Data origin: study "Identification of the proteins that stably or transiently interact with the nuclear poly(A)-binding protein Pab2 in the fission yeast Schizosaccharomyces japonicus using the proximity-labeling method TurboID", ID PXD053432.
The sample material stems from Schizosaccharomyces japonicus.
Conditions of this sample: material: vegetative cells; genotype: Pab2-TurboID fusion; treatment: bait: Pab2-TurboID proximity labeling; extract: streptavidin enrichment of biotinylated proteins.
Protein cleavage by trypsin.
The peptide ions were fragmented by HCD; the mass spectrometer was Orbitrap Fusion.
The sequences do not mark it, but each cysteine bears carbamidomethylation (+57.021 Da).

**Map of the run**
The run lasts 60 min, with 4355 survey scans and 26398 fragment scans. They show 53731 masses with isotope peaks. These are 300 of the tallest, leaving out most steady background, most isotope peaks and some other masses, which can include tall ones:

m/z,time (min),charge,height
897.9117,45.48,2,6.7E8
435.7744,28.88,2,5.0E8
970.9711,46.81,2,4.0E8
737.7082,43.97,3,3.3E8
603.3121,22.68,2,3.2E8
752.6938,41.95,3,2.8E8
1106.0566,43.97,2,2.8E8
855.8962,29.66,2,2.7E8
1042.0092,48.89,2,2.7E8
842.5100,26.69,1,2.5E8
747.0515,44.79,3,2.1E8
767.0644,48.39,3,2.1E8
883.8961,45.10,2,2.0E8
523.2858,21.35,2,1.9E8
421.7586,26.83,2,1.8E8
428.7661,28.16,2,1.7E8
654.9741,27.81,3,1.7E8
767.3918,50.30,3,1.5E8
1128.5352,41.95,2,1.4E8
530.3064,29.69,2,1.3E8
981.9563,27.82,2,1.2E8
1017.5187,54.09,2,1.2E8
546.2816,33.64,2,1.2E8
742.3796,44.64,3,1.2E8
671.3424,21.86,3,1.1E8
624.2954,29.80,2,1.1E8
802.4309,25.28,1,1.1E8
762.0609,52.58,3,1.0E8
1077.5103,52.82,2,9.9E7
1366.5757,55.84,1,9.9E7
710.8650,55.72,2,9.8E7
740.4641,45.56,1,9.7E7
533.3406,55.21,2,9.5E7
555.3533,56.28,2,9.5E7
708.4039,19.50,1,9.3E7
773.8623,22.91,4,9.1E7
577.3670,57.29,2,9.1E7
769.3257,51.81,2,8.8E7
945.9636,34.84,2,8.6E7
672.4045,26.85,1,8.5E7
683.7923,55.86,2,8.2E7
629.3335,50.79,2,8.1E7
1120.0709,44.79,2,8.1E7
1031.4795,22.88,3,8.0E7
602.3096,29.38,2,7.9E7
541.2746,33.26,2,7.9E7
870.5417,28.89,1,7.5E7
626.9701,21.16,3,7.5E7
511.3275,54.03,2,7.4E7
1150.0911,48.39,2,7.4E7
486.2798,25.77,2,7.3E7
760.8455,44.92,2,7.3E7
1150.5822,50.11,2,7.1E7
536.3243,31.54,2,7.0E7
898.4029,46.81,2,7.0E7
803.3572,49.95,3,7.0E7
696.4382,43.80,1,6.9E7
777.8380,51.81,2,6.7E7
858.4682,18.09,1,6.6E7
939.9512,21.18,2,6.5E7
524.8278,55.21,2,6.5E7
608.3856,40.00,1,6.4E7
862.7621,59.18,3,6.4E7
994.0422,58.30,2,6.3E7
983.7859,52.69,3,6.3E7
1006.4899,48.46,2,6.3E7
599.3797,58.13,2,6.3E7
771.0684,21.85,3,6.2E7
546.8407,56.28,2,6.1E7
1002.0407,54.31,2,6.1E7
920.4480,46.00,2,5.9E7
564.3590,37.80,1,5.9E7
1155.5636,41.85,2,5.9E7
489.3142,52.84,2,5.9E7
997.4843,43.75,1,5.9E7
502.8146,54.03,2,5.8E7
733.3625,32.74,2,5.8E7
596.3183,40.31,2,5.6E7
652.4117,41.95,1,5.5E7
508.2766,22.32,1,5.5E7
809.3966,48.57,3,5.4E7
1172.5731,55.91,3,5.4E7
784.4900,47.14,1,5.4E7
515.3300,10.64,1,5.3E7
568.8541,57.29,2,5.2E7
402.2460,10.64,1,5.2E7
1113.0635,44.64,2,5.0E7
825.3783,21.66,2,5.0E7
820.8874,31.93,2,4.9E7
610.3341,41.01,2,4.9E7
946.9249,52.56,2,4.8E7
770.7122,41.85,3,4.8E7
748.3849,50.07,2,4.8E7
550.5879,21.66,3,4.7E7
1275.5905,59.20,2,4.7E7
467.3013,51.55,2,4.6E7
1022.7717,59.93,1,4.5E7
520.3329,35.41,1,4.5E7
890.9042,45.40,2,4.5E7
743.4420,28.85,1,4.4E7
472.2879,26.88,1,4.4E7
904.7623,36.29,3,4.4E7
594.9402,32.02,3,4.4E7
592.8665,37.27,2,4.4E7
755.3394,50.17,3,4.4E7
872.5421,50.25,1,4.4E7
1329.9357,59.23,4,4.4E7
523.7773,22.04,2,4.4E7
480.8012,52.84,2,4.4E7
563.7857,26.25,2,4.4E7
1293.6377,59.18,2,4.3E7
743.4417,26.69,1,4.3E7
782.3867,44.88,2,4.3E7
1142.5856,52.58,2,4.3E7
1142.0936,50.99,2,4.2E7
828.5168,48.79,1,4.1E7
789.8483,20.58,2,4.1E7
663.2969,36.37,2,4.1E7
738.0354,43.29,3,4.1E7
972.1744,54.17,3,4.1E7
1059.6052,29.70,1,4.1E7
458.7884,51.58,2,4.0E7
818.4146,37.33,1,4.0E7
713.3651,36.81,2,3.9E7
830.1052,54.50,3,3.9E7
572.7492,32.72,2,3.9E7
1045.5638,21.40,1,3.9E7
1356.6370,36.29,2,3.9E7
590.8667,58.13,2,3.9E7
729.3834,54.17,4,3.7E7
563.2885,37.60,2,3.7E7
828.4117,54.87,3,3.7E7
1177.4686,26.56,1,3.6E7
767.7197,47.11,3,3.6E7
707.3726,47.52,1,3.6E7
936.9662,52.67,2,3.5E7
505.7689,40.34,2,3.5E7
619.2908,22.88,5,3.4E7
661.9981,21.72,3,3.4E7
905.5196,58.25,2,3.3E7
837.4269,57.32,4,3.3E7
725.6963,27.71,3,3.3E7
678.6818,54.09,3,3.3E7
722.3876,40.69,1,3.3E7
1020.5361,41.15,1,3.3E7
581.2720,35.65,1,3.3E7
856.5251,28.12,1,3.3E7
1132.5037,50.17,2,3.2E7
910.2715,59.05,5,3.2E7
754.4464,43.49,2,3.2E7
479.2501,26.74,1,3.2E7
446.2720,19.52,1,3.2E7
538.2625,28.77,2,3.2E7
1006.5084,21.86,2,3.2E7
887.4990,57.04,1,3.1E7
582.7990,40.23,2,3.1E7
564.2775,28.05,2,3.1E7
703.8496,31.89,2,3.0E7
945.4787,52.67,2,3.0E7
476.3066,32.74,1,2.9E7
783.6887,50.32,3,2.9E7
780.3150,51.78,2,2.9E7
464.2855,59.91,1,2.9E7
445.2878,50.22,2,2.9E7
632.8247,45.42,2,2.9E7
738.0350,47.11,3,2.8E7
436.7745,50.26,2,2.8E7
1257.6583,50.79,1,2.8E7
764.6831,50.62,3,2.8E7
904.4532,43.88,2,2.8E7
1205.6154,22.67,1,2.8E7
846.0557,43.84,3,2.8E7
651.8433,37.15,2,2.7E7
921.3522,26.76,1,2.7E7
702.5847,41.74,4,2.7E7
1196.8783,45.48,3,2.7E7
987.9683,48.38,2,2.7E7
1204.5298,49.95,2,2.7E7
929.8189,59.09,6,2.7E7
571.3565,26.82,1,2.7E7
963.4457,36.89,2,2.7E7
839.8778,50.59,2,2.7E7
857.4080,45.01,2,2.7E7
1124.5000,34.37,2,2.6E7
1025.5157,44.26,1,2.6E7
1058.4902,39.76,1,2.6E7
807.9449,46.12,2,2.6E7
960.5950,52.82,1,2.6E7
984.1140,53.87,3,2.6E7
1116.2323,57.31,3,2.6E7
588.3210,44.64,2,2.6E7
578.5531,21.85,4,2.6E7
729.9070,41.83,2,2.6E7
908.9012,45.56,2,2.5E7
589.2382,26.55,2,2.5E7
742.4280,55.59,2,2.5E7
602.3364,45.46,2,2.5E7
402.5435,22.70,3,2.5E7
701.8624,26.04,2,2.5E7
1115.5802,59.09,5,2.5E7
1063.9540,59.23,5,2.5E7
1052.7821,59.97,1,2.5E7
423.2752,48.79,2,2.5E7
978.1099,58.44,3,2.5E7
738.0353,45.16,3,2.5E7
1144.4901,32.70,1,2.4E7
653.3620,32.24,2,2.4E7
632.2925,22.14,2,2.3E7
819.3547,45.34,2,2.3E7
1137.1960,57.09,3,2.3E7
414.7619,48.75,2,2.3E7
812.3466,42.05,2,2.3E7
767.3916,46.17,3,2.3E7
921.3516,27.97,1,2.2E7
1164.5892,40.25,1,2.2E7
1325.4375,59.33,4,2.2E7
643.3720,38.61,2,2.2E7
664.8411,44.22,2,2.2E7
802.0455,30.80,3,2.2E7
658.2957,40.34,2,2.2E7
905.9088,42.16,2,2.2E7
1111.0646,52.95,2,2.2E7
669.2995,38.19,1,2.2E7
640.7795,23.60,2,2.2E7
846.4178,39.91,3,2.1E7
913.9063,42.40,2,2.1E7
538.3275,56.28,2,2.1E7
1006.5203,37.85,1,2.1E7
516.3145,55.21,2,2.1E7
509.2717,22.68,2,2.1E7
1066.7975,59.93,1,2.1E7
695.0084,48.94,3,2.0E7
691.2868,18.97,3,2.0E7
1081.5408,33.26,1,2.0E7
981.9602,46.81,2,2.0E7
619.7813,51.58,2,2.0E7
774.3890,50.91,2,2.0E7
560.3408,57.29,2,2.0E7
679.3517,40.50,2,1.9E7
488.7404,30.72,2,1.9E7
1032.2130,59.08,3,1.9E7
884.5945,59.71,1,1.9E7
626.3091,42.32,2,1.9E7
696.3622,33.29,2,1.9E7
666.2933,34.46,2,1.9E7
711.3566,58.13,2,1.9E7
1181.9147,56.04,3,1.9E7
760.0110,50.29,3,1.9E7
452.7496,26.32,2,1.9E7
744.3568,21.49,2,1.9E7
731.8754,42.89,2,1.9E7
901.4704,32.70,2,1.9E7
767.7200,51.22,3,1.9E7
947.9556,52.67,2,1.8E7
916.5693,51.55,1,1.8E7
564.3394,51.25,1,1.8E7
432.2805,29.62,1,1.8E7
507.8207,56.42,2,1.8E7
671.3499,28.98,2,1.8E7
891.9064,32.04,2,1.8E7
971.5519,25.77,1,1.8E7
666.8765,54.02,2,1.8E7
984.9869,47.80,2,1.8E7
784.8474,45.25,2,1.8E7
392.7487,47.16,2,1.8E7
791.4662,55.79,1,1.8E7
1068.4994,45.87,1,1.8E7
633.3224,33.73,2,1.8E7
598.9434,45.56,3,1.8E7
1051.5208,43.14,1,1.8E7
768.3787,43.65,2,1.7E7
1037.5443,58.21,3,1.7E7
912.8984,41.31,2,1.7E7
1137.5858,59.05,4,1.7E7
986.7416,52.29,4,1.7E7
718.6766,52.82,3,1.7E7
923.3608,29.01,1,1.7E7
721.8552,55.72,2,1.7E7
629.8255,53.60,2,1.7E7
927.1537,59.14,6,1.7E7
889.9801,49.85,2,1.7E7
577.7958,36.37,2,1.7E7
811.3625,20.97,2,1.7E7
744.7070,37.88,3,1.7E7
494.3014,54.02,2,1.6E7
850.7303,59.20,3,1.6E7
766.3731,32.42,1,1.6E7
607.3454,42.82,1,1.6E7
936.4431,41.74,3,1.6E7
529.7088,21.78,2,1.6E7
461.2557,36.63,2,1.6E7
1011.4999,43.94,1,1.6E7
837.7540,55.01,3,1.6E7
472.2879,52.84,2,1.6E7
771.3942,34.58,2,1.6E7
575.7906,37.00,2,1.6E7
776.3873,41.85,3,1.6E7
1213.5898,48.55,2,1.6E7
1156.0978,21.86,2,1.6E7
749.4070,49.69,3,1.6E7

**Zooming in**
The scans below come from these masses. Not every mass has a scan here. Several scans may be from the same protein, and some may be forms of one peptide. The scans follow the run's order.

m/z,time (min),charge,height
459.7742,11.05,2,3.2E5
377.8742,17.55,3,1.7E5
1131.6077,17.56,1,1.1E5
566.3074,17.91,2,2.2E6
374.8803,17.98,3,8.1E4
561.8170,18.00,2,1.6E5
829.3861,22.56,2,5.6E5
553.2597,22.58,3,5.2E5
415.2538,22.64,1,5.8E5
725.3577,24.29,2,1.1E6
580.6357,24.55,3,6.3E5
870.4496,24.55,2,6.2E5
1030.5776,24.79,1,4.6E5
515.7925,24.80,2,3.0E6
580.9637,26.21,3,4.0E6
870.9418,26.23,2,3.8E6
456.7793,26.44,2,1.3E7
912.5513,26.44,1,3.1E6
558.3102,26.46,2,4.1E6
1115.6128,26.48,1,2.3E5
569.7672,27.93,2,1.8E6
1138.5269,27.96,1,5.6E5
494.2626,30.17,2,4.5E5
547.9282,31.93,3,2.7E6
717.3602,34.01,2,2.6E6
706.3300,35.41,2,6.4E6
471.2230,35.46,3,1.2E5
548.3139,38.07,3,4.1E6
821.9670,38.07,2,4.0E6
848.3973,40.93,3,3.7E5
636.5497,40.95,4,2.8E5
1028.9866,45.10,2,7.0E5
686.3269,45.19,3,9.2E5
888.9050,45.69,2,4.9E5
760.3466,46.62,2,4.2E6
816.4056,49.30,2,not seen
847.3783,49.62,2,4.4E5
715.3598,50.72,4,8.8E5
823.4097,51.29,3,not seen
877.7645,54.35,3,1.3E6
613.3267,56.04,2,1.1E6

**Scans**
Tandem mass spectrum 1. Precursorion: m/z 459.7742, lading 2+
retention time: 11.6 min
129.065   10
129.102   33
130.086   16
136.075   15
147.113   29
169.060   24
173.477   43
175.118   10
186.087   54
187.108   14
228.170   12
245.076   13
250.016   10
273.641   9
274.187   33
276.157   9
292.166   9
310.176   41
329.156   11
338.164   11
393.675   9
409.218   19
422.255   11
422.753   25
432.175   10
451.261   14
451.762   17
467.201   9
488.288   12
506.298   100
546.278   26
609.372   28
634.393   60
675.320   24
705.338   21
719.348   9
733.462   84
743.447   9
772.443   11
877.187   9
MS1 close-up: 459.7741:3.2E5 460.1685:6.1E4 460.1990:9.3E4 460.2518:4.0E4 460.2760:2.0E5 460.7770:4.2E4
Ions assigned: {"506.30": "y4", "733.46": "y6", "634.39": "y5", "186.09": "b2", "310.18": "y2", "129.10": "y1-H2O", "147.11": "y1", "609.37": "b6", "422.75": "y7-NH3^2+", "169.06": "b2-NH3", "130.09": "y1-NH3", "136.08": "Imm-Y", "451.26": "precursor-NH3^2+", "228.17": "VK internal", "488.29": "y4-H2O", "292.17": "y2-H2O"}
Putative peptide: GQVKPVYK (prob. 99%)
From: alcohol dehydrogenase (SJAG_01414, B6K422)

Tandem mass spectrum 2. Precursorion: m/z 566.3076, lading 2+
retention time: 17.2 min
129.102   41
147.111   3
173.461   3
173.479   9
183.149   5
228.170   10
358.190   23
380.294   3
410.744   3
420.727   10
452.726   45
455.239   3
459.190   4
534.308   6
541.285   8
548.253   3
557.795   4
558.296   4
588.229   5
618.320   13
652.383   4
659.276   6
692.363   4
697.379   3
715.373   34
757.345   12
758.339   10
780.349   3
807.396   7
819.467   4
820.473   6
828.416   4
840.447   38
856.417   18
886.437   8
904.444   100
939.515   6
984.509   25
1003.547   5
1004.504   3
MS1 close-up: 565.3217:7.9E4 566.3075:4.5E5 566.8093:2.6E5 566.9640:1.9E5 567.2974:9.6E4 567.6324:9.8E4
Ions assigned: {"904.44": "y8", "452.73": "y8^2+", "129.10": "y1-H2O", "840.45": "y8-CH4SO", "420.73": "y8-CH4SO^2+", "228.17": "b2", "886.44": "b8", "807.40": "y7", "534.31": "precursor-CH4SO^2+", "939.52": "y9-CH4SO", "588.23": "PDM(+15.99)VE internal", "692.36": "y6", "558.30": "precursor-NH3^2+ isotope", "557.80": "precursor-NH3^2+", "459.19": "VPDM(+15.99) internal", "147.11": "y1"}
Putative peptide: KVPDM(+15.99)VEAVK (prob. 99%)
From: alcohol dehydrogenase (SJAG_01414, B6K422)
Likely interfering peptide: IDRENEVKPPSTTGR [z=3] - y6 618.32, y7 715.37, b6 757.35, b7 856.42, b8 984.51

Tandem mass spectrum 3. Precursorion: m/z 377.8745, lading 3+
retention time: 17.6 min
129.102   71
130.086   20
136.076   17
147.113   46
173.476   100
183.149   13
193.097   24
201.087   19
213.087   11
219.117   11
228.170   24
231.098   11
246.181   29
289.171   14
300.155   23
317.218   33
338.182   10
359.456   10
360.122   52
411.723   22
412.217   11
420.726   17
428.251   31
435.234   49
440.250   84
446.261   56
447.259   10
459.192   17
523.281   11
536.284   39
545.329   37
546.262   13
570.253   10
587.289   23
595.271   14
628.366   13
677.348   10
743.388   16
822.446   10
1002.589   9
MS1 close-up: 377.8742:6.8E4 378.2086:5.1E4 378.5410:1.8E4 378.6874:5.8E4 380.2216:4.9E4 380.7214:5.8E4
Ions assigned: {"440.25": "b4", "129.10": "y1-H2O", "446.26": "y4", "360.12": "PDM(+15.99) internal", "147.11": "y1", "545.33": "y5", "317.22": "y3", "428.25": "y4-H2O", "246.18": "y2", "228.17": "b2", "300.16": "VEA internal", "587.29": "b5", "130.09": "y1-NH3", "459.19": "VPDM(+15.99) internal", "628.37": "y6-CH4SO"}
Putative peptide: KVPDM(+15.99)VEAVK (prob. 99%)
From: alcohol dehydrogenase (SJAG_01414, B6K422)

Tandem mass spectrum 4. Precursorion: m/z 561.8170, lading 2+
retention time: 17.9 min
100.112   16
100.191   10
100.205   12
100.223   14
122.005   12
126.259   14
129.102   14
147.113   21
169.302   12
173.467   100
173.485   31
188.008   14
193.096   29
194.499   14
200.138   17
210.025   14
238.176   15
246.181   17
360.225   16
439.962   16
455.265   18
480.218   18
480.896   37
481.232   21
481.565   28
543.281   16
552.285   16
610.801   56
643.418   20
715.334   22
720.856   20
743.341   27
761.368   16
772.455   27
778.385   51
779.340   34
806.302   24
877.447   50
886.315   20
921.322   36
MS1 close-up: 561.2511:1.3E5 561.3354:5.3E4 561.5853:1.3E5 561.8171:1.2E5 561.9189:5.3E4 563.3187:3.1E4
Ions assigned: {"778.39": "b9", "877.45": "b10", "772.46": "y8", "147.11": "y1", "643.42": "y7", "480.22": "b5", "455.27": "y9^2+", "246.18": "y2", "129.10": "a2"}
Putative peptide: VGGHEGAGIVVK (prob. 99%)
From: alcohol dehydrogenase (SJAG_01414, B6K422)

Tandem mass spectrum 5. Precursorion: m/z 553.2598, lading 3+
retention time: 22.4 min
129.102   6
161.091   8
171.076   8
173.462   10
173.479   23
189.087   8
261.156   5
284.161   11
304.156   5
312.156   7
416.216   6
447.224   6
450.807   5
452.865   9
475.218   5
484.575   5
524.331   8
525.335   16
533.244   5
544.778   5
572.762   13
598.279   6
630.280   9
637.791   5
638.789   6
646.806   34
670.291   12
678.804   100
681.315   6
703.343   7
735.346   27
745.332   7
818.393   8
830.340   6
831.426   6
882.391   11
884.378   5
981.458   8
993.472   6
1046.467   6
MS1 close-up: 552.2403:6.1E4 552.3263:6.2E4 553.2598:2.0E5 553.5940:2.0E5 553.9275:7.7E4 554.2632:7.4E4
Ions assigned: {"678.80": "y11^2+", "646.81": "y11-CH4SO^2+", "735.35": "y12^2+", "572.76": "y9^2+", "670.29": "y11-NH3^2+", "882.39": "y7", "284.16": "b3-H2O", "630.28": "y10^2+", "818.39": "y7-CH4SO", "189.09": "b2", "161.09": "a2", "171.08": "b2-H2O", "981.46": "y8-CH4SO", "745.33": "y6", "312.16": "PDV internal", "703.34": "y12-CH4SO^2+", "598.28": "y10-CH4SO^2+", "129.10": "y1-H2O", "261.16": "y2", "475.22": "PDVY internal"}
Putative peptide: STLPDVYHAM(+15.99)HENK (prob. 98%)
From: alcohol dehydrogenase (SJAG_01414, B6K422)

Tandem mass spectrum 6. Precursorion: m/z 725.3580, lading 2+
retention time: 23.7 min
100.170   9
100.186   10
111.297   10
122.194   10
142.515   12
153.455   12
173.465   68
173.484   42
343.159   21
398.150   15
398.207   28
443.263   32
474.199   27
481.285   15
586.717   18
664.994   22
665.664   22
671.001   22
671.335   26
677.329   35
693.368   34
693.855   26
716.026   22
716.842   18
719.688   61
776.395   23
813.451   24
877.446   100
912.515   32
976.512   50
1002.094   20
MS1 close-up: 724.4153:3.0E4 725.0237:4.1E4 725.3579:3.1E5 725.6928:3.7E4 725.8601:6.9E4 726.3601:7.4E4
Ions assigned: {"877.45": "y9", "976.51": "y10", "677.33": "y7", "443.26": "y5", "912.52": "y10-CH4SO", "474.20": "b5", "813.45": "y9-CH4SO", "776.40": "y8", "343.16": "b4", "716.84": "precursor-NH3^2+"}
Putative peptide: PGSTMVTVSM(+15.99)PAGAK (prob. 90%)
From: alcohol dehydrogenase (SJAG_01414, B6K422)

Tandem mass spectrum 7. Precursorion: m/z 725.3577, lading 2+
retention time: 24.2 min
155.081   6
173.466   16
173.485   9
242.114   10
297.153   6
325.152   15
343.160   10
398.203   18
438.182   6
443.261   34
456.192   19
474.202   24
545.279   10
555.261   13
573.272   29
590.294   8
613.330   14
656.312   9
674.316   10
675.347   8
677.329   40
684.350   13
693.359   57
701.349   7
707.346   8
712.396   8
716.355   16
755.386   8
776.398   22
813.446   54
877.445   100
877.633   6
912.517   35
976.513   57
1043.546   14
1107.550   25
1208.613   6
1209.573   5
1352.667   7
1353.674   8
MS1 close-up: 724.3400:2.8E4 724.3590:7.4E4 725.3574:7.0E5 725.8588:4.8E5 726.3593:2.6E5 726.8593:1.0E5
The same precursor as scan 6. The peaks in common include scan 6's b4, b5, y5, y7, y8, y9 and y10.
Ions assigned: {"877.45": "y9", "693.36": "precursor-CH4SO^2+", "976.51": "y10", "813.45": "y9-CH4SO", "677.33": "y7", "912.52": "y10-CH4SO", "443.26": "y5", "573.27": "b6", "1107.55": "y11", "474.20": "b5", "776.40": "y8", "456.19": "b5-H2O", "716.36": "precursor-H2O^2+", "325.15": "b4-H2O", "613.33": "y7-CH4SO", "555.26": "b6-H2O", "674.32": "b7", "545.28": "y11-H2O^2+", "242.11": "b3", "343.16": "b4", "656.31": "b7-H2O", "712.40": "y8-CH4SO", "755.39": "b8-H2O", "1353.67": "y14 isotope", "590.29": "y6", "1352.67": "y14", "155.08": "b2", "1208.61": "y12"}
Putative peptide: PGSTMVTVSM(+15.99)PAGAK (prob. 99%)
From: alcohol dehydrogenase (SJAG_01414, B6K422)

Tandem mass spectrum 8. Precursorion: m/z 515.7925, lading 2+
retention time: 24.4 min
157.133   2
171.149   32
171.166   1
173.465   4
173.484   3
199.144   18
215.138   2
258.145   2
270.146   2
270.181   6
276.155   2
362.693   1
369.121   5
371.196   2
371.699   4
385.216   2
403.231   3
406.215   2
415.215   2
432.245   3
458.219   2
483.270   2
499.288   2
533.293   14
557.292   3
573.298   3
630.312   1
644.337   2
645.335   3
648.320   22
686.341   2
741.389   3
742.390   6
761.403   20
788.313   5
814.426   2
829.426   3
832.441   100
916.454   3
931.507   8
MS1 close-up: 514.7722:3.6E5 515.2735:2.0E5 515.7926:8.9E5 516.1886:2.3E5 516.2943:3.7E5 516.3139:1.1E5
Ions assigned: {"832.44": "y8", "171.15": "a2", "648.32": "y6", "761.40": "y7", "199.14": "b2", "533.29": "y5", "931.51": "y9", "270.18": "b3", "432.25": "y4", "258.15": "y2-H2O", "415.22": "y4-NH3", "276.16": "y2", "814.43": "y8-H2O", "630.31": "y6-H2O"}
Putative peptide: VVAIDTGVEK (prob. 99%)
From: alcohol dehydrogenase (SJAG_01414, B6K422)

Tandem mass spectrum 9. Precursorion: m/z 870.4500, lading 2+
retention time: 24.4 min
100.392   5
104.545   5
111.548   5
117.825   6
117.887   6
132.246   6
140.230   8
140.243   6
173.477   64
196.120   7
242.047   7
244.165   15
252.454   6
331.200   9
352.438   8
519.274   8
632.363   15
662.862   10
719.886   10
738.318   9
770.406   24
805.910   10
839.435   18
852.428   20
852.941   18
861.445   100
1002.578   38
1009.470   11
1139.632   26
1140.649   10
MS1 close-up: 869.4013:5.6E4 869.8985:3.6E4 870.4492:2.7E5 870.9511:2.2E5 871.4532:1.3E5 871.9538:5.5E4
Ions assigned: {"861.45": "precursor-H2O^2+", "1002.58": "y10", "1139.63": "y11", "770.41": "y16^2+", "244.17": "y2", "632.36": "y6", "1009.47": "b11", "719.89": "y15^2+", "662.86": "y14^2+", "738.32": "b8", "331.20": "y3", "519.27": "y5"}
Putative peptide: EATNGGAHGTLVLSTSPK (prob. 99%)
From: alcohol dehydrogenase (SJAG_01414, B6K422)

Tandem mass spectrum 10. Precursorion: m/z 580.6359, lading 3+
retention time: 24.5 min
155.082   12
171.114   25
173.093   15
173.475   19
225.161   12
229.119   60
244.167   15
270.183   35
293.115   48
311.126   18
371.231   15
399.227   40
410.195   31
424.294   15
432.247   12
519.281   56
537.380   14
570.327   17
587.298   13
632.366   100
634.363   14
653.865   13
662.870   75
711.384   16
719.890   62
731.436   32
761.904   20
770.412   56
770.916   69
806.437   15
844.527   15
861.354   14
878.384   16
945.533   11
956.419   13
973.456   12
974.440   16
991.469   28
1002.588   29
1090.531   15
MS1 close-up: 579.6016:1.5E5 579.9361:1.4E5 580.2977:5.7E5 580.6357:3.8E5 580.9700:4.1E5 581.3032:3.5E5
The same neutral mass as scan 9, in a different charge state and at about the same time. Recurring here: that scan's y2, y5, y6, y10, y14^2+, y15^2+ and y16^2+.
Ions assigned: {"632.37": "y6", "662.87": "y14^2+", "770.92": "y16^2+ isotope", "719.89": "y15^2+", "770.41": "y16^2+", "519.28": "y5", "731.44": "y7", "1002.59": "y10", "991.47": "b11-H2O", "761.90": "y16-NH3^2+", "570.33": "y11^2+", "711.38": "y15-NH3^2+", "878.38": "b10-H2O", "1090.53": "b12-H2O", "844.53": "y8", "371.23": "GTLV internal", "173.09": "a2", "244.17": "y2", "634.36": "y13^2+", "653.87": "y14-H2O^2+", "432.25": "y4"}
Putative peptide: EATNGGAHGTLVLSTSPK (prob. 99%)
From: alcohol dehydrogenase (SJAG_01414, B6K422)

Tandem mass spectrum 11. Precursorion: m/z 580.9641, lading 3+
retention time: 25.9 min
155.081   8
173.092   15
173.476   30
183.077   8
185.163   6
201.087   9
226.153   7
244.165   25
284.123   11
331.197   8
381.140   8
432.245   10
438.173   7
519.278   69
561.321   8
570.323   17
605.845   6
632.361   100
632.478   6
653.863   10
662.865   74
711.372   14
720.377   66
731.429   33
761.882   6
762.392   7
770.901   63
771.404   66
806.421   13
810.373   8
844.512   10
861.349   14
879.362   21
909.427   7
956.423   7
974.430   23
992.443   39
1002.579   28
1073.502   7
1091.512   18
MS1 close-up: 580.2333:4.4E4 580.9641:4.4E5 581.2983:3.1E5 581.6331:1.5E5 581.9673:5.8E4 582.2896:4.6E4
Relative to scan 10, the neutral mass is about 0.98 Da heavier. The peaks in common include scan 10's y4, y5, y6, y7, y8, y10, y11^2+ and y14^2+. Shifted by that mass, divided by the ion's charge: scan 10's y15^2+ to 720.38, y16^2+ to 770.90.
Ions assigned: {"632.36": "y6", "662.87": "y14^2+", "519.28": "y5", "720.38": "y15^2+", "771.40": "y16^2+ isotope", "770.90": "y16^2+", "992.44": "b11-H2O", "731.43": "y7", "1002.58": "y10", "244.17": "y2", "879.36": "b10-H2O", "1091.51": "b12-H2O", "570.32": "y11^2+", "173.09": "a2", "711.37": "y15-H2O^2+", "806.42": "y17^2+", "284.12": "b3-H2O", "432.25": "y4", "844.51": "y8", "653.86": "y14-H2O^2+", "201.09": "b2", "561.32": "y11-H2O^2+", "331.20": "y3", "183.08": "b2-H2O", "226.15": "y2-H2O", "762.39": "y16-NH3^2+", "605.85": "y12^2+"}
Putative peptide: EATN(+0.98)GGAHGTLVLSTSPK (prob. 99%)
From: alcohol dehydrogenase (SJAG_01414, B6K422)

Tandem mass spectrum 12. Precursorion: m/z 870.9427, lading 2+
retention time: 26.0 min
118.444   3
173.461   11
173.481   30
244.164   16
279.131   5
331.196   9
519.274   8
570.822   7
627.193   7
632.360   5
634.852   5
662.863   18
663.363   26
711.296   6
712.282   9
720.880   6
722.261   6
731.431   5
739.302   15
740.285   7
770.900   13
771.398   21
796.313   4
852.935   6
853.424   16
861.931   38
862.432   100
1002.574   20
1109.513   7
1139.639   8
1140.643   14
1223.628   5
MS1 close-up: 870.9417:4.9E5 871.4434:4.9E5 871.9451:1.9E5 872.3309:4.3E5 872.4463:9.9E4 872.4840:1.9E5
Same neutral mass as scan 11, in a different charge state and at about the same time. The peaks in common include that scan's y2, y3, y5, y6, y7, y10, y14^2+ and y16^2+.
Ions assigned: {"862.43": "precursor-NH3^2+", "861.93": "precursor-H2O^2+", "663.36": "y14^2+ isotope", "771.40": "y16^2+ isotope", "1002.57": "y10", "662.86": "y14^2+", "244.16": "y2", "739.30": "b8", "770.90": "y16^2+", "331.20": "y3", "519.27": "y5", "1139.64": "y11", "1109.51": "b12", "722.26": "b8-NH3", "632.36": "y6", "731.43": "y7", "796.31": "b9"}
Putative peptide: EATN(+0.98)GGAHGTLVLSTSPK (prob. 95%)
From: alcohol dehydrogenase (SJAG_01414, B6K422)

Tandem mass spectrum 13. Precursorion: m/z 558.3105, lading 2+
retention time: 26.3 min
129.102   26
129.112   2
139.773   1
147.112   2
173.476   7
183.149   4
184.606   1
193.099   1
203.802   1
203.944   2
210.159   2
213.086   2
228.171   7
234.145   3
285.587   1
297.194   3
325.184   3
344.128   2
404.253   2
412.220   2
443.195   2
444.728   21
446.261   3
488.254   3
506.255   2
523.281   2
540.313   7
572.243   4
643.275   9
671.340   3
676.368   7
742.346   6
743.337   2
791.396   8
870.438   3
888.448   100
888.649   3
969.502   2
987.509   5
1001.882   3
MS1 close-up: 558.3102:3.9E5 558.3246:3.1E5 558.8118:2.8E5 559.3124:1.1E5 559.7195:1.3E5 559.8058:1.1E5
Relative to scan 2, the neutral mass is about 15.99 Da lighter. The peaks in common include that scan's b2 and y1. Shifted by that mass, divided by the ion's charge: scan 2's b8 to 870.44, y6 to 676.37, y7 to 791.40, y8 to 888.45, y8^2+ to 444.73.
Ions assigned: {"888.45": "y8", "129.10": "y1-H2O", "444.73": "y8^2+", "643.28": "PDMVEA internal", "791.40": "y7", "676.37": "y6", "228.17": "b2", "987.51": "y9", "446.26": "y4", "870.44": "b8", "443.20": "VPDM internal", "344.13": "PDM internal", "969.50": "b9", "213.09": "PD internal", "147.11": "y1", "210.16": "b2-H2O"}
Putative peptide: KVPDMVEAVK (prob. 99%)
From: alcohol dehydrogenase (SJAG_01414, B6K422)

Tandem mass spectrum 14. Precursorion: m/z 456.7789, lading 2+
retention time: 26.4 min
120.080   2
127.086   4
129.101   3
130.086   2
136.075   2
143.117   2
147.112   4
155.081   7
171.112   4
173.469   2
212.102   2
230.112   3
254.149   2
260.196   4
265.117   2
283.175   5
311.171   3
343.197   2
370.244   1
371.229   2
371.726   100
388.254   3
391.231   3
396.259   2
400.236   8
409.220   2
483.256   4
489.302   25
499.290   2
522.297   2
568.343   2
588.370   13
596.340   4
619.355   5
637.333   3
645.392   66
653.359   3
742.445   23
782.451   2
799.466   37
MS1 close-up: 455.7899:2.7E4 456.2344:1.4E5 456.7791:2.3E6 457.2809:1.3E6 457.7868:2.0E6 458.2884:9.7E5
Ions assigned: {"371.73": "y7^2+", "645.39": "y6", "799.47": "y8", "489.30": "y4", "742.45": "y7", "588.37": "y5", "400.24": "y8^2+", "155.08": "GP internal", "127.09": "GP-CO internal", "596.34": "PGVTQL internal", "483.26": "PGVTQ internal", "147.11": "y1", "171.11": "b2", "260.20": "y2", "388.25": "y3", "311.17": "GPGV internal", "653.36": "b7", "129.10": "y1-H2O", "391.23": "y8-H2O^2+", "230.11": "TQ internal", "143.12": "a2", "254.15": "PGV internal", "212.10": "GPG internal", "343.20": "TQL internal", "130.09": "y1-NH3", "371.23": "y3-NH3", "370.24": "y3-H2O"}
Putative peptide: LGPGVTQLK (prob. 99%)
From: alcohol dehydrogenase (SJAG_01414, B6K422)

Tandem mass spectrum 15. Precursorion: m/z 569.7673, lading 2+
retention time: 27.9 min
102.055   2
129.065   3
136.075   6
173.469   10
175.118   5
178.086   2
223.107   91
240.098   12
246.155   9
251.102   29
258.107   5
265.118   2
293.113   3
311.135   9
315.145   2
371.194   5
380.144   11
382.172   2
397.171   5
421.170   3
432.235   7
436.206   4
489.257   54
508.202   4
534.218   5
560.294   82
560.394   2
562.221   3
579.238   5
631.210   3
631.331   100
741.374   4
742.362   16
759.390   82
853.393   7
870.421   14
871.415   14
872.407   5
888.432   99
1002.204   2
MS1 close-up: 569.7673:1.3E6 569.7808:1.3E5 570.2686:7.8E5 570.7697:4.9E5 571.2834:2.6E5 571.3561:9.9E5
Ions assigned: {"631.33": "y6", "888.43": "y8", "223.11": "a2", "759.39": "y7", "560.29": "y5", "489.26": "y4", "251.10": "b2", "742.36": "y7-NH3", "870.42": "y8-H2O", "240.10": "EQ-H2O internal", "380.14": "b3", "246.16": "y2", "432.24": "y3", "136.08": "Imm-Y", "258.11": "EQ internal", "579.24": "b5", "175.12": "y1", "436.21": "y8-NH3^2+", "508.20": "b4", "293.11": "YE internal", "129.07": "AG internal", "421.17": "YEQ internal", "265.12": "YE-CO internal", "315.15": "AGW internal", "102.06": "Imm-E"}
Putative peptide: SYEQAAGWAR (prob. 99%)
From: alcohol dehydrogenase (SJAG_01414, B6K422)

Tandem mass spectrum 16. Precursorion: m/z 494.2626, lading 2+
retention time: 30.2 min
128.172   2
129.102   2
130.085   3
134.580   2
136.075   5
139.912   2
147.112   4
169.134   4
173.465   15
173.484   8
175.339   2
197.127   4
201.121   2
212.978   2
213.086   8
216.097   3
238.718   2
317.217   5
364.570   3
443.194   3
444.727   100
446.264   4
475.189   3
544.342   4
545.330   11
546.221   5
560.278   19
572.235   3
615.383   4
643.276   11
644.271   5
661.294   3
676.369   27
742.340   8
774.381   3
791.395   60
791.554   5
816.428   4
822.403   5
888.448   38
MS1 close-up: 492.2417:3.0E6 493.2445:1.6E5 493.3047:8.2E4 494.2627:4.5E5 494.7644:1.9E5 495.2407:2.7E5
Against scan 13, this peptide measures about 128.10 Da lighter. The peaks in common include that scan's y1, y4, y6, y7, y8 and y8^2+. Shifted by that mass: scan 13's b8 to 742.34 (b7 here).
Ions assigned: {"444.73": "y8^2+", "791.40": "y7", "888.45": "y8", "676.37": "y6", "545.33": "y5", "643.28": "PDMVEA internal", "213.09": "PD internal", "742.34": "b7", "317.22": "y3", "147.11": "y1", "169.13": "a2", "446.26": "y4", "197.13": "b2", "443.19": "b4", "572.24": "PDMVE internal", "130.09": "y1-NH3", "129.10": "y1-H2O"}
Putative peptide: VPDMVEAVK (prob. 99%)
From: alcohol dehydrogenase (SJAG_01414, B6K422)

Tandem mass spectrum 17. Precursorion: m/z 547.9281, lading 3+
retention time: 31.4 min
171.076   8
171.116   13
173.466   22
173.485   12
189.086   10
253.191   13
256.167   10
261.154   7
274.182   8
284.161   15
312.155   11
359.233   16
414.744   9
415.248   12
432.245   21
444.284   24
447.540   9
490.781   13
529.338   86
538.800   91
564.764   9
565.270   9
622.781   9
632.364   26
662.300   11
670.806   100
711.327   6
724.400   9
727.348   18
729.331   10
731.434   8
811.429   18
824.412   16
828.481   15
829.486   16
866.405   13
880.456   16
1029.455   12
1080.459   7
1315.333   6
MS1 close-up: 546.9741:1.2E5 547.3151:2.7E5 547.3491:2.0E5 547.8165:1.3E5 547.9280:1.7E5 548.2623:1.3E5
Relative to scan 5, this peptide measures about 16.00 Da lighter. Recurring here: that scan's b2 and y2. Shifted by that mass, divided by the ion's charge: scan 5's y6 to 729.33, y7 to 866.41, y9^2+ to 564.76, y11^2+ to 670.81, y12^2+ to 727.35.
Ions assigned: {"670.81": "y11^2+", "727.35": "y12^2+", "284.16": "b3-H2O", "866.41": "y7", "1029.46": "y8", "662.30": "y11-NH3^2+", "312.16": "PDV internal", "729.33": "y6", "189.09": "b2", "565.27": "y9^2+ isotope", "564.76": "y9^2+", "447.54": "y11^3+", "171.08": "b2-H2O", "261.15": "y2", "711.33": "y6-H2O"}
Putative peptide: STLPDVYHAMHENK (prob. 99%)
From: alcohol dehydrogenase (SJAG_01414, B6K422)

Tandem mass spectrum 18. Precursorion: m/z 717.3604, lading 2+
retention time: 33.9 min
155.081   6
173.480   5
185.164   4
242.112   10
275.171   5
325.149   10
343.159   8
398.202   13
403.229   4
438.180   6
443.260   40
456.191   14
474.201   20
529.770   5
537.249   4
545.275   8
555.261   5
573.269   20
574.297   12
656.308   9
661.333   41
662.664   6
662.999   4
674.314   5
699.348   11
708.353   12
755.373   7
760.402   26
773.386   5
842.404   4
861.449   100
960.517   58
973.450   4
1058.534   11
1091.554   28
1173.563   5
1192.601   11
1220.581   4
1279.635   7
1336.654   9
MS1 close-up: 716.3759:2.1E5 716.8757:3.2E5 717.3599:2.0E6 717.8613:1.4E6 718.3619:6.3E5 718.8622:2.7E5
Compared with scan 7, the neutral mass is about 15.99 Da lighter. The peaks in common include that scan's b2, b3, b4, b5, b6, b7 and y5. Shifted by that mass: that scan's y6 to 574.30, y7 to 661.33, y8 to 760.40, y9 to 861.45, y10 to 960.52.
Ions assigned: {"861.45": "y9", "960.52": "y10", "661.33": "y7", "443.26": "y5", "1091.55": "y11", "760.40": "y8", "474.20": "b5", "573.27": "b6", "456.19": "b5-H2O", "708.35": "precursor-H2O^2+", "574.30": "y6", "1192.60": "y12", "325.15": "b4-H2O", "242.11": "b3", "656.31": "b7-H2O", "1336.65": "y14", "545.28": "a6", "343.16": "b4", "1279.64": "y13", "755.37": "b8-H2O", "155.08": "b2", "773.39": "b8", "555.26": "b6-H2O", "674.31": "b7", "275.17": "y3", "973.45": "b10-H2O", "842.40": "b9-H2O"}
Putative peptide: PGSTMVTVSMPAGAK (prob. 99%)
From: alcohol dehydrogenase (SJAG_01414, B6K422)

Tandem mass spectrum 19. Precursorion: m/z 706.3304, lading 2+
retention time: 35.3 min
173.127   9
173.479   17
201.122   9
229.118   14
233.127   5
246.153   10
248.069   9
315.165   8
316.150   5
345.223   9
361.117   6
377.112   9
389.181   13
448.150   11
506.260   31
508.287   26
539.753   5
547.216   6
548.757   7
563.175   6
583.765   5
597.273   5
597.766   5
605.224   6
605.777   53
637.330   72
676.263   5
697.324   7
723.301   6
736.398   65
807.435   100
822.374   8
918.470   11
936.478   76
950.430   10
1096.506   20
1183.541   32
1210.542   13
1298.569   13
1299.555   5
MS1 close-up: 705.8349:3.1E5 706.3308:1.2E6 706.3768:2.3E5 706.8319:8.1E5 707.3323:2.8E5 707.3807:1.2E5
Ions assigned: {"807.44": "y7", "936.48": "y8", "637.33": "y5", "736.40": "y6", "1183.54": "y10", "508.29": "y4", "1096.51": "y9", "229.12": "b2", "1298.57": "y11", "448.15": "SCEA internal", "918.47": "y8-H2O", "246.15": "y2", "201.12": "a2", "345.22": "y3", "377.11": "SCE internal", "248.07": "SC internal", "697.32": "precursor-H2O^2+", "548.76": "y9^2+", "605.22": "b5", "361.12": "CEA internal", "539.75": "y9-H2O^2+", "676.26": "b6", "316.15": "b3", "583.77": "y10-NH3^2+"}
Putative peptide: LDSCEAVEYVAR (prob. 99%)
From: alcohol dehydrogenase (SJAG_01414, B6K422)

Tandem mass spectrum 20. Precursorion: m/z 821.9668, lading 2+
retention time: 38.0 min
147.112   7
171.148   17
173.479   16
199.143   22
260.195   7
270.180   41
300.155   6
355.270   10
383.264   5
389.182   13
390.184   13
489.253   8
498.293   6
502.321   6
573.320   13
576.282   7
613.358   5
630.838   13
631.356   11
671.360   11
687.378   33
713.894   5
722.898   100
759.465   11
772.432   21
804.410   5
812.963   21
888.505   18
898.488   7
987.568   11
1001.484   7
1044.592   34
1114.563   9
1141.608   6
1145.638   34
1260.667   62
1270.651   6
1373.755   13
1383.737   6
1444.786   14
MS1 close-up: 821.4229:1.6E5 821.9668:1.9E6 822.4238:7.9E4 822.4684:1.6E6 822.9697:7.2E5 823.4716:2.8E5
Against scan 8, the neutral mass is about 612.35 Da heavier. Shared peaks include scan 8's b2 and b3. Moved by the same mass: scan 8's y2 to 888.51 (y7 here), y4 to 1044.59 (y9 here), y5 to 1145.64 (y10 here), y6 to 1260.67 (y11 here), y7 to 1373.76 (y12 here).
Ions assigned: {"722.90": "y13^2+", "1260.67": "y11", "270.18": "b3", "1145.64": "y10", "1044.59": "y9", "687.38": "y12^2+", "199.14": "b2", "812.96": "precursor-H2O^2+", "772.43": "y14^2+", "888.51": "y7", "171.15": "a2", "1444.79": "y13", "573.32": "y10^2+", "1373.76": "y12", "630.84": "y11^2+", "987.57": "y8", "759.47": "y6", "355.27": "y3-H2O", "260.20": "y2", "147.11": "y1", "1270.65": "b12", "1383.74": "b13", "502.32": "y4", "498.29": "b5", "300.16": "AID internal", "1141.61": "b11", "613.36": "y5-H2O", "383.26": "b4", "713.89": "y13-H2O^2+"}
Putative peptide: VVAIDTGVEKEELLK (prob. 99%)
From: alcohol dehydrogenase (SJAG_01414, B6K422)

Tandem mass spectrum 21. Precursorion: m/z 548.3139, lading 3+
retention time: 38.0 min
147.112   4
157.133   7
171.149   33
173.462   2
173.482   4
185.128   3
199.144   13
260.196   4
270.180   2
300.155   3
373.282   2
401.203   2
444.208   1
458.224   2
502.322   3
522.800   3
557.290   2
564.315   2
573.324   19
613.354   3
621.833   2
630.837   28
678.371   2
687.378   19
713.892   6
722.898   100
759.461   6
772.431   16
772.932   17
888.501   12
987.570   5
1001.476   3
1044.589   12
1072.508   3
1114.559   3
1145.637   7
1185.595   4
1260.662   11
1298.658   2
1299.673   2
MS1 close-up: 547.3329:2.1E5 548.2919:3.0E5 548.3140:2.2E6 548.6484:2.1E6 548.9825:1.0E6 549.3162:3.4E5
Same neutral mass as scan 20, in a different charge state and at about the same time. Recurring here: that scan's y9, y10, y10^2+, y11, y11^2+, y12^2+, y13^2+ and y14^2+.
Ions assigned: {"722.90": "y13^2+", "171.15": "a2", "630.84": "y11^2+", "573.32": "y10^2+", "687.38": "y12^2+", "772.93": "y14^2+ isotope", "772.43": "y14^2+", "199.14": "b2", "888.50": "y7", "1044.59": "y9", "1260.66": "y11", "157.13": "AI-CO internal", "1145.64": "y10", "759.46": "y6", "713.89": "y13-H2O^2+", "987.57": "y8", "147.11": "y1", "260.20": "y2", "522.80": "y9^2+", "185.13": "AI internal", "613.35": "y5-H2O", "502.32": "y4", "300.16": "AID internal", "373.28": "y3", "621.83": "y11-H2O^2+", "270.18": "b3", "678.37": "y12-H2O^2+", "564.32": "y10-H2O^2+", "401.20": "AIDT internal"}
Putative peptide: VVAIDTGVEKEELLK (prob. 99%)
From: alcohol dehydrogenase (SJAG_01414, B6K422)

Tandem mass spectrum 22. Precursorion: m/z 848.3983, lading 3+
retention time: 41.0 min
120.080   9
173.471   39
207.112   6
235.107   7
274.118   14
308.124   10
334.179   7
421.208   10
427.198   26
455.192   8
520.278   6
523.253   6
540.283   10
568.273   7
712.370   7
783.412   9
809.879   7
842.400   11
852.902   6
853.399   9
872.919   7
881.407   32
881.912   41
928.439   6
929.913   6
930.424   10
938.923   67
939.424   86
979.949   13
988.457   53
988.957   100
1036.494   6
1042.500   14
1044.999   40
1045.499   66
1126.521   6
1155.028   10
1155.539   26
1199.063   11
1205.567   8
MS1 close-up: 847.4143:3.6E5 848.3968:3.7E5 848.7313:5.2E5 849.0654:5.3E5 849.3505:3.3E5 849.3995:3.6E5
Ions assigned: {"988.96": "y18^2+ isotope", "939.42": "y17^2+ isotope", "938.92": "y17^2+", "1045.50": "y19^2+ isotope", "988.46": "y18^2+", "881.91": "y16^2+ isotope", "1045.00": "y19^2+", "881.41": "y16^2+", "1155.54": "y21^2+ isotope", "427.20": "a4", "1042.50": "y10", "274.12": "b3-H2O", "979.95": "y18-NH3^2+", "842.40": "precursor-H2O^3+", "930.42": "y17-NH3^2+", "308.12": "SGY internal", "1155.03": "y21^2+", "421.21": "SGYL internal", "540.28": "a5", "783.41": "y8", "853.40": "y15^2+ isotope", "120.08": "Imm-F", "1205.57": "y11", "455.19": "b4", "568.27": "b5", "235.11": "b2", "712.37": "y7", "929.91": "y17-H2O^2+", "1036.49": "y19-NH3^2+", "1126.52": "y20^2+", "207.11": "a2", "852.90": "y15^2+"}
Putative peptide: FSGYLVDGSFQHYCVANAAHATK (prob. 99%)
From: alcohol dehydrogenase (SJAG_01414, B6K422)

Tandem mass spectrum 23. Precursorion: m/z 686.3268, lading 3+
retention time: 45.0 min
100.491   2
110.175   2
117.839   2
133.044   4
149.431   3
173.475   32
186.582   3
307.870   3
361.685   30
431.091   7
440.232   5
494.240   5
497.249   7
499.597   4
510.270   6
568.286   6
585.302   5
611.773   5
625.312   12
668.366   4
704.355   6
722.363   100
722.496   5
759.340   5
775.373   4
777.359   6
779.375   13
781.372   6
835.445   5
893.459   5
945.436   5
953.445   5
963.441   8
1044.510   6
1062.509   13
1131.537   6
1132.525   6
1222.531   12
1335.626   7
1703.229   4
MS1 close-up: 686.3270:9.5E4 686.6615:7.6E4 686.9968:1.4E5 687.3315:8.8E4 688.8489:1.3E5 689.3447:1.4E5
Ions assigned: {"722.36": "y9", "361.69": "y9^2+", "1062.51": "b10", "625.31": "y8", "1222.53": "b11", "963.44": "b9", "497.25": "y6", "1335.63": "b12", "777.36": "b8", "568.29": "y7", "440.23": "y5", "945.44": "b9-H2O", "835.45": "y10", "611.77": "b11^2+", "494.24": "b5", "759.34": "b8-H2O", "133.04": "Imm-C(cam)"}
Putative peptide: EAGVHPGEWVCIPGAGGGLGH (prob. 99%)
From: alcohol dehydrogenase (SJAG_01414, B6K422)

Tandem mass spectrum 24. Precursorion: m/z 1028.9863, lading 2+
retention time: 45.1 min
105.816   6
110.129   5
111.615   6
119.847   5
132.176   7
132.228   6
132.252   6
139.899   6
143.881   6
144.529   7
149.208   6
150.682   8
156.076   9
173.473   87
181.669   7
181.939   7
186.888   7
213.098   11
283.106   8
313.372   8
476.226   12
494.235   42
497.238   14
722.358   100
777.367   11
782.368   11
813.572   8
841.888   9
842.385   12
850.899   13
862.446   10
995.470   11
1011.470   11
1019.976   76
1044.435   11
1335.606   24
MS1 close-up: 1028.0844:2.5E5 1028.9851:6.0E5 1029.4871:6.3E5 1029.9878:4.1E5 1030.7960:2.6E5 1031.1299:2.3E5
Same neutral mass as scan 23, in a different charge state and at about the same time. The peaks in common include scan 23's b5, b12 and y9.
Ions assigned: {"722.36": "y9", "1019.98": "precursor-H2O^2+", "494.24": "b5", "1335.61": "b12", "850.90": "y17^2+", "842.39": "y17-H2O^2+ isotope", "476.23": "b5-H2O", "782.37": "y16^2+", "213.10": "y2", "995.47": "y11", "841.89": "y17-H2O^2+", "156.08": "y1"}
Putative peptide: EAGVHPGEWVCIPGAGGGLGH (prob. 90%)
From: alcohol dehydrogenase (SJAG_01414, B6K422)

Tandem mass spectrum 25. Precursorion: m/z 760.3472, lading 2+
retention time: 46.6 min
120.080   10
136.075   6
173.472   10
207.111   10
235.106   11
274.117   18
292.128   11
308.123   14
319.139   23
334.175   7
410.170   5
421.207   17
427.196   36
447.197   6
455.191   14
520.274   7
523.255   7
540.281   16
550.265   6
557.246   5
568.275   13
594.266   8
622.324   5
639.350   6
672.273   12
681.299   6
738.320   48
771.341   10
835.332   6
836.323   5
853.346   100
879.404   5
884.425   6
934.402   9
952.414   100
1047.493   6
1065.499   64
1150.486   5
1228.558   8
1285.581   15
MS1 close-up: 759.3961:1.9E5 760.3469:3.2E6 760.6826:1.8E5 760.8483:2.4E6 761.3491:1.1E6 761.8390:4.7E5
Compared with scan 22, the neutral mass is about 1023.49 Da lighter. The peaks in common include that scan's b2, b4 and b5.
Ions assigned: {"952.41": "y8", "853.35": "y7", "1065.50": "y9", "738.32": "y6", "427.20": "a4", "319.14": "y2", "274.12": "b3-H2O", "421.21": "SGYL internal", "540.28": "a5", "1285.58": "y11", "308.12": "SGY internal", "455.19": "b4", "568.28": "b5", "235.11": "b2", "292.13": "b3", "207.11": "a2", "120.08": "Imm-F", "934.40": "y8-H2O", "1228.56": "y10", "594.27": "y4", "334.18": "GYL internal", "681.30": "y5", "835.33": "y7-H2O", "136.08": "Imm-Y", "447.20": "y3", "1047.49": "y9-H2O", "550.27": "b5-H2O", "836.32": "y7-NH3"}
Putative peptide: FSGYLVDGSFQHY (prob. 99%)
From: alcohol dehydrogenase (SJAG_01414, B6K422)

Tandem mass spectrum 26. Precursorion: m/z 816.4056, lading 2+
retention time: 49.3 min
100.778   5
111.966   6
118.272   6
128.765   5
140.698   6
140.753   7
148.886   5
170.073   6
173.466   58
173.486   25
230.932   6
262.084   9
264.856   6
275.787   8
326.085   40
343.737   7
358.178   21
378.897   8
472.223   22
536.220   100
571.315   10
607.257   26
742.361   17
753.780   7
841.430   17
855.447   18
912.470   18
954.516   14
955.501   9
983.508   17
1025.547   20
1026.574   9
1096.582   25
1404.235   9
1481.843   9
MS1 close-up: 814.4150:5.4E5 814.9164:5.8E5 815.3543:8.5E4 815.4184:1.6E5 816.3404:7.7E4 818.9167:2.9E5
Ions assigned: {"536.22": "y4", "326.09": "y2", "607.26": "y5", "1096.58": "b11", "472.22": "y4-CH4SO", "358.18": "PIM(+15.99) internal", "1025.55": "b10", "855.45": "b8", "954.52": "b9", "262.08": "y2-CH4SO"}
Putative peptide: IPESVSLEVAAPIM(+15.99)C (prob. 90%)
From: alcohol dehydrogenase (SJAG_01414, B6K422)

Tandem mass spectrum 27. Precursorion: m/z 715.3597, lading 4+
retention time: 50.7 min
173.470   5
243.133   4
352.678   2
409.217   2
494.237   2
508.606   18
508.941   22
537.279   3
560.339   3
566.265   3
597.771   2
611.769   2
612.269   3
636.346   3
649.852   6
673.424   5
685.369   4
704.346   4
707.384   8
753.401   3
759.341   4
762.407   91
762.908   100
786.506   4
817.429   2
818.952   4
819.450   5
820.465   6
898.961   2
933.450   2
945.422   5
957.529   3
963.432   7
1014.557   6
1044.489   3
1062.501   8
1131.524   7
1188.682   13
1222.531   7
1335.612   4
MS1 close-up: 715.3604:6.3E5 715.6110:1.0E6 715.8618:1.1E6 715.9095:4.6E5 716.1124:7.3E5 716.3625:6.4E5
Against scan 23, the neutral mass is about 801.45 Da heavier. Shared peaks include that scan's b5, b9, b10, b11, b11^2+ and b12. Moved by the same mass, divided by the ion's charge: scan 23's y9^2+ to 762.41 (y16^2+ here).
Ions assigned: {"762.91": "y16^2+ isotope", "762.41": "y16^2+", "508.94": "y16^3+ isotope", "508.61": "y16^3+", "707.38": "y6", "1062.50": "b10", "963.43": "b9", "1222.53": "b11", "1014.56": "y9", "820.47": "y7", "649.85": "y13^2+", "819.45": "y17^2+ isotope", "945.42": "b9-H2O", "685.37": "y14^2+", "818.95": "y17^2+", "759.34": "b8-H2O", "1335.61": "b12", "537.28": "y4", "636.35": "y5", "957.53": "y8", "1044.49": "b10-H2O", "409.22": "y3", "898.96": "y18^2+", "494.24": "b5", "611.77": "b11^2+"}
Putative peptide: EAGVHPGEWVCIPGAGGGLGHLAVQYAR (prob. 99%)
From: alcohol dehydrogenase (SJAG_01414, B6K422)

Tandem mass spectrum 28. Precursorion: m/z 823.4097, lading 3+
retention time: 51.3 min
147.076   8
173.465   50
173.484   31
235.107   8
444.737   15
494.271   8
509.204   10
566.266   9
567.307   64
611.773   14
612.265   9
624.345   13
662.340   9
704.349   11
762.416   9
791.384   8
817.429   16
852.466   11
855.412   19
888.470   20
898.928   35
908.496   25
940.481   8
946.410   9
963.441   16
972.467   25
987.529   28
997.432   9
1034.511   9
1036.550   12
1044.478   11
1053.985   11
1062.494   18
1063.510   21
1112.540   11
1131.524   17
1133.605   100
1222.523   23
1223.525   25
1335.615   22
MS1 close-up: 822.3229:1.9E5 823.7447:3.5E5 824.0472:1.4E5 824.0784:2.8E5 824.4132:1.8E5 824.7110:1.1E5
Against scan 27, this peptide measures about 390.20 Da lighter. The peaks in common include that scan's b9, b10, b11, b11^2+ and b12. Moved by the same mass, divided by the ion's charge: scan 27's y4 to 147.08 (y1 here), y9 to 624.35 (y6 here), y16^2+ to 567.31 (y13^2+ here).
Ions assigned: {"1133.61": "y13", "567.31": "y13^2+", "908.50": "y10", "1223.53": "b11 isotope", "1222.52": "b11", "1335.62": "b12", "1062.49": "b10", "963.44": "b9", "611.77": "b11^2+", "624.35": "y6", "1036.55": "y12", "1044.48": "b10-H2O", "1034.51": "a10", "147.08": "y1"}
Putative peptide: EAGVHPGEWVCIPGAGGGLGHLAVQ (prob. 90%)
From: alcohol dehydrogenase (SJAG_01414, B6K422)

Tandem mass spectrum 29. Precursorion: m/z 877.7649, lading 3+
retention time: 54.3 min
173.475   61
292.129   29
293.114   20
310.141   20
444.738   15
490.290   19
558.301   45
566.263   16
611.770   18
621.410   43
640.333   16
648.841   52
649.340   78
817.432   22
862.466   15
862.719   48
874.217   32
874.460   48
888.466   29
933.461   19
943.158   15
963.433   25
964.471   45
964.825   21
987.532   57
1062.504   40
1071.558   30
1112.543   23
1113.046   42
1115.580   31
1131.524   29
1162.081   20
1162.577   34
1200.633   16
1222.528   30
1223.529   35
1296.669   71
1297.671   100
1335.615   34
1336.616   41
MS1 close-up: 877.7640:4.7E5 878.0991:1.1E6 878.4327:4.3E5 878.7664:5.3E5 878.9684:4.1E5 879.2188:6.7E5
Compared with scan 28, the neutral mass is about 163.07 Da heavier. The peaks in common include scan 28's b9, b10, b11, b11^2+ and b12. Shifted by that mass, divided by the ion's charge: that scan's y1 to 310.14 (y2 here), y10 to 1071.56 (y11 here), y13 to 1296.67 (y14 here), y13^2+ to 648.84 (y14^2+ here).
Ions assigned: {"1297.67": "y14 isotope", "649.34": "y14^2+ isotope", "1296.67": "y14", "648.84": "y14^2+", "1336.62": "b12 isotope", "1062.50": "b10", "1223.53": "b11 isotope", "1335.62": "b12", "1071.56": "y11", "1222.53": "b11", "292.13": "y2-H2O", "963.43": "b9", "310.14": "y2", "293.11": "y2-NH3", "611.77": "b11^2+", "640.33": "y14-NH3^2+"}
Putative peptide: EAGVHPGEWVCIPGAGGGLGHLAVQY (prob. 60%)
From: alcohol dehydrogenase (SJAG_01414, B6K422), if the peptide is right

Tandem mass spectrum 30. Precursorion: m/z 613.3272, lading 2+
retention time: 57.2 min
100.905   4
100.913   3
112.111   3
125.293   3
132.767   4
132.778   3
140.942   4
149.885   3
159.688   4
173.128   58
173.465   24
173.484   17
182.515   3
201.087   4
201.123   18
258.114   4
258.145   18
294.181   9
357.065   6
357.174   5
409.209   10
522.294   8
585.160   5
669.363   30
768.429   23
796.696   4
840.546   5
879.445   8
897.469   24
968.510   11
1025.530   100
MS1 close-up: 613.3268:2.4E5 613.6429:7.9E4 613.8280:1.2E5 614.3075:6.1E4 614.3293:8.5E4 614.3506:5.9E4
Ions assigned: {"1025.53": "y9", "173.13": "a2", "669.36": "y5", "897.47": "y7", "768.43": "y6", "201.12": "b2", "258.15": "b3", "968.51": "y8", "409.21": "y3", "294.18": "y2", "522.29": "y4", "357.17": "GAEV internal", "201.09": "AE internal"}
Putative peptide: SLGAEVFLDFK (prob. 99%)
From: alcohol dehydrogenase (SJAG_01414, B6K422)

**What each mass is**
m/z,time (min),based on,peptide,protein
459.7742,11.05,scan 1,GQVKPVYK,alcohol dehydrogenase (B6K422)
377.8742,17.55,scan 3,KVPDM(+15.99)VEAVK,alcohol dehydrogenase (B6K422)
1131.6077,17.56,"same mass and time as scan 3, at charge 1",KVPDM(+15.99)VEAVK,alcohol dehydrogenase (B6K422)
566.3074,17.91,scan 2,KVPDM(+15.99)VEAVK,alcohol dehydrogenase (B6K422)
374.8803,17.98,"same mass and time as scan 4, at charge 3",VGGHEGAGIVVK,alcohol dehydrogenase (B6K422)
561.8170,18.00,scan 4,VGGHEGAGIVVK,alcohol dehydrogenase (B6K422)
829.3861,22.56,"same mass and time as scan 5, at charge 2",STLPDVYHAM(+15.99)HENK,alcohol dehydrogenase (B6K422)
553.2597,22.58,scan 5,STLPDVYHAM(+15.99)HENK,alcohol dehydrogenase (B6K422)
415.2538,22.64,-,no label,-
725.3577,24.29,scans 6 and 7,PGSTMVTVSM(+15.99)PAGAK,alcohol dehydrogenase (B6K422)
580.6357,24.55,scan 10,EATNGGAHGTLVLSTSPK,alcohol dehydrogenase (B6K422)
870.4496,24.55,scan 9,EATNGGAHGTLVLSTSPK,alcohol dehydrogenase (B6K422)
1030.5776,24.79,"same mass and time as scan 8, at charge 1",VVAIDTGVEK,alcohol dehydrogenase (B6K422)
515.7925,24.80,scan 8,VVAIDTGVEK,alcohol dehydrogenase (B6K422)
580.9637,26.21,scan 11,EATN(+0.98)GGAHGTLVLSTSPK,alcohol dehydrogenase (B6K422)
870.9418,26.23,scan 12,EATN(+0.98)GGAHGTLVLSTSPK,alcohol dehydrogenase (B6K422)
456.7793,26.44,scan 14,LGPGVTQLK,alcohol dehydrogenase (B6K422)
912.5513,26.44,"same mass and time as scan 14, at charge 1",LGPGVTQLK,alcohol dehydrogenase (B6K422)
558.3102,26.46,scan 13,KVPDMVEAVK,alcohol dehydrogenase (B6K422)
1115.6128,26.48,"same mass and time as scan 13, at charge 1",KVPDMVEAVK,alcohol dehydrogenase (B6K422)
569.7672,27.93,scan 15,SYEQAAGWAR,alcohol dehydrogenase (B6K422)
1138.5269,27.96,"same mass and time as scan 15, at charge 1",SYEQAAGWAR,alcohol dehydrogenase (B6K422)
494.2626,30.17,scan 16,VPDMVEAVK,alcohol dehydrogenase (B6K422)
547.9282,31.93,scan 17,STLPDVYHAMHENK,alcohol dehydrogenase (B6K422)
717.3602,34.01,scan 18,PGSTMVTVSMPAGAK,alcohol dehydrogenase (B6K422)
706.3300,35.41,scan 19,LDSCEAVEYVAR,alcohol dehydrogenase (B6K422)
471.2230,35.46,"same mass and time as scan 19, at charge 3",LDSCEAVEYVAR,alcohol dehydrogenase (B6K422)
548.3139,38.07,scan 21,VVAIDTGVEKEELLK,alcohol dehydrogenase (B6K422)
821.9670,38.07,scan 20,VVAIDTGVEKEELLK,alcohol dehydrogenase (B6K422)
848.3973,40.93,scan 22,FSGYLVDGSFQHYCVANAAHATK,alcohol dehydrogenase (B6K422)
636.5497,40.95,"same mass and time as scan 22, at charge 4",FSGYLVDGSFQHYCVANAAHATK,alcohol dehydrogenase (B6K422)
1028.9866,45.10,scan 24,EAGVHPGEWVCIPGAGGGLGH,alcohol dehydrogenase (B6K422)
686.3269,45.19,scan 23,EAGVHPGEWVCIPGAGGGLGH,alcohol dehydrogenase (B6K422)
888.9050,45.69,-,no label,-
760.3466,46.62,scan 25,FSGYLVDGSFQHY,alcohol dehydrogenase (B6K422)
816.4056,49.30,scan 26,IPESVSLEVAAPIM(+15.99)C,alcohol dehydrogenase (B6K422)
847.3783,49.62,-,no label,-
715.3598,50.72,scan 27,EAGVHPGEWVCIPGAGGGLGHLAVQYAR,alcohol dehydrogenase (B6K422)
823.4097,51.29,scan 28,EAGVHPGEWVCIPGAGGGLGHLAVQ,alcohol dehydrogenase (B6K422)
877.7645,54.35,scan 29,EAGVHPGEWVCIPGAGGGLGHLAVQY (uncertain),"alcohol dehydrogenase (B6K422), if the peptide is right"
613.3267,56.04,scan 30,SLGAEVFLDFK,alcohol dehydrogenase (B6K422)

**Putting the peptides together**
- Scans 1, 2, 3, 4, 5, 6, 7, 8, 9, 10, 11, 12, 13, 14, 15, 16, 17, 18, 19, 20, 21, 22, 23, 24, 25, 26, 27, 28 and 30: 19 peptides of alcohol dehydrogenase (SJAG_01414, B6K422). These scans cover residues 66-86, 119-156, 167-194, 200-278, 302-321 and 326-339 of its 350 residues. Scan 29 may belong here too.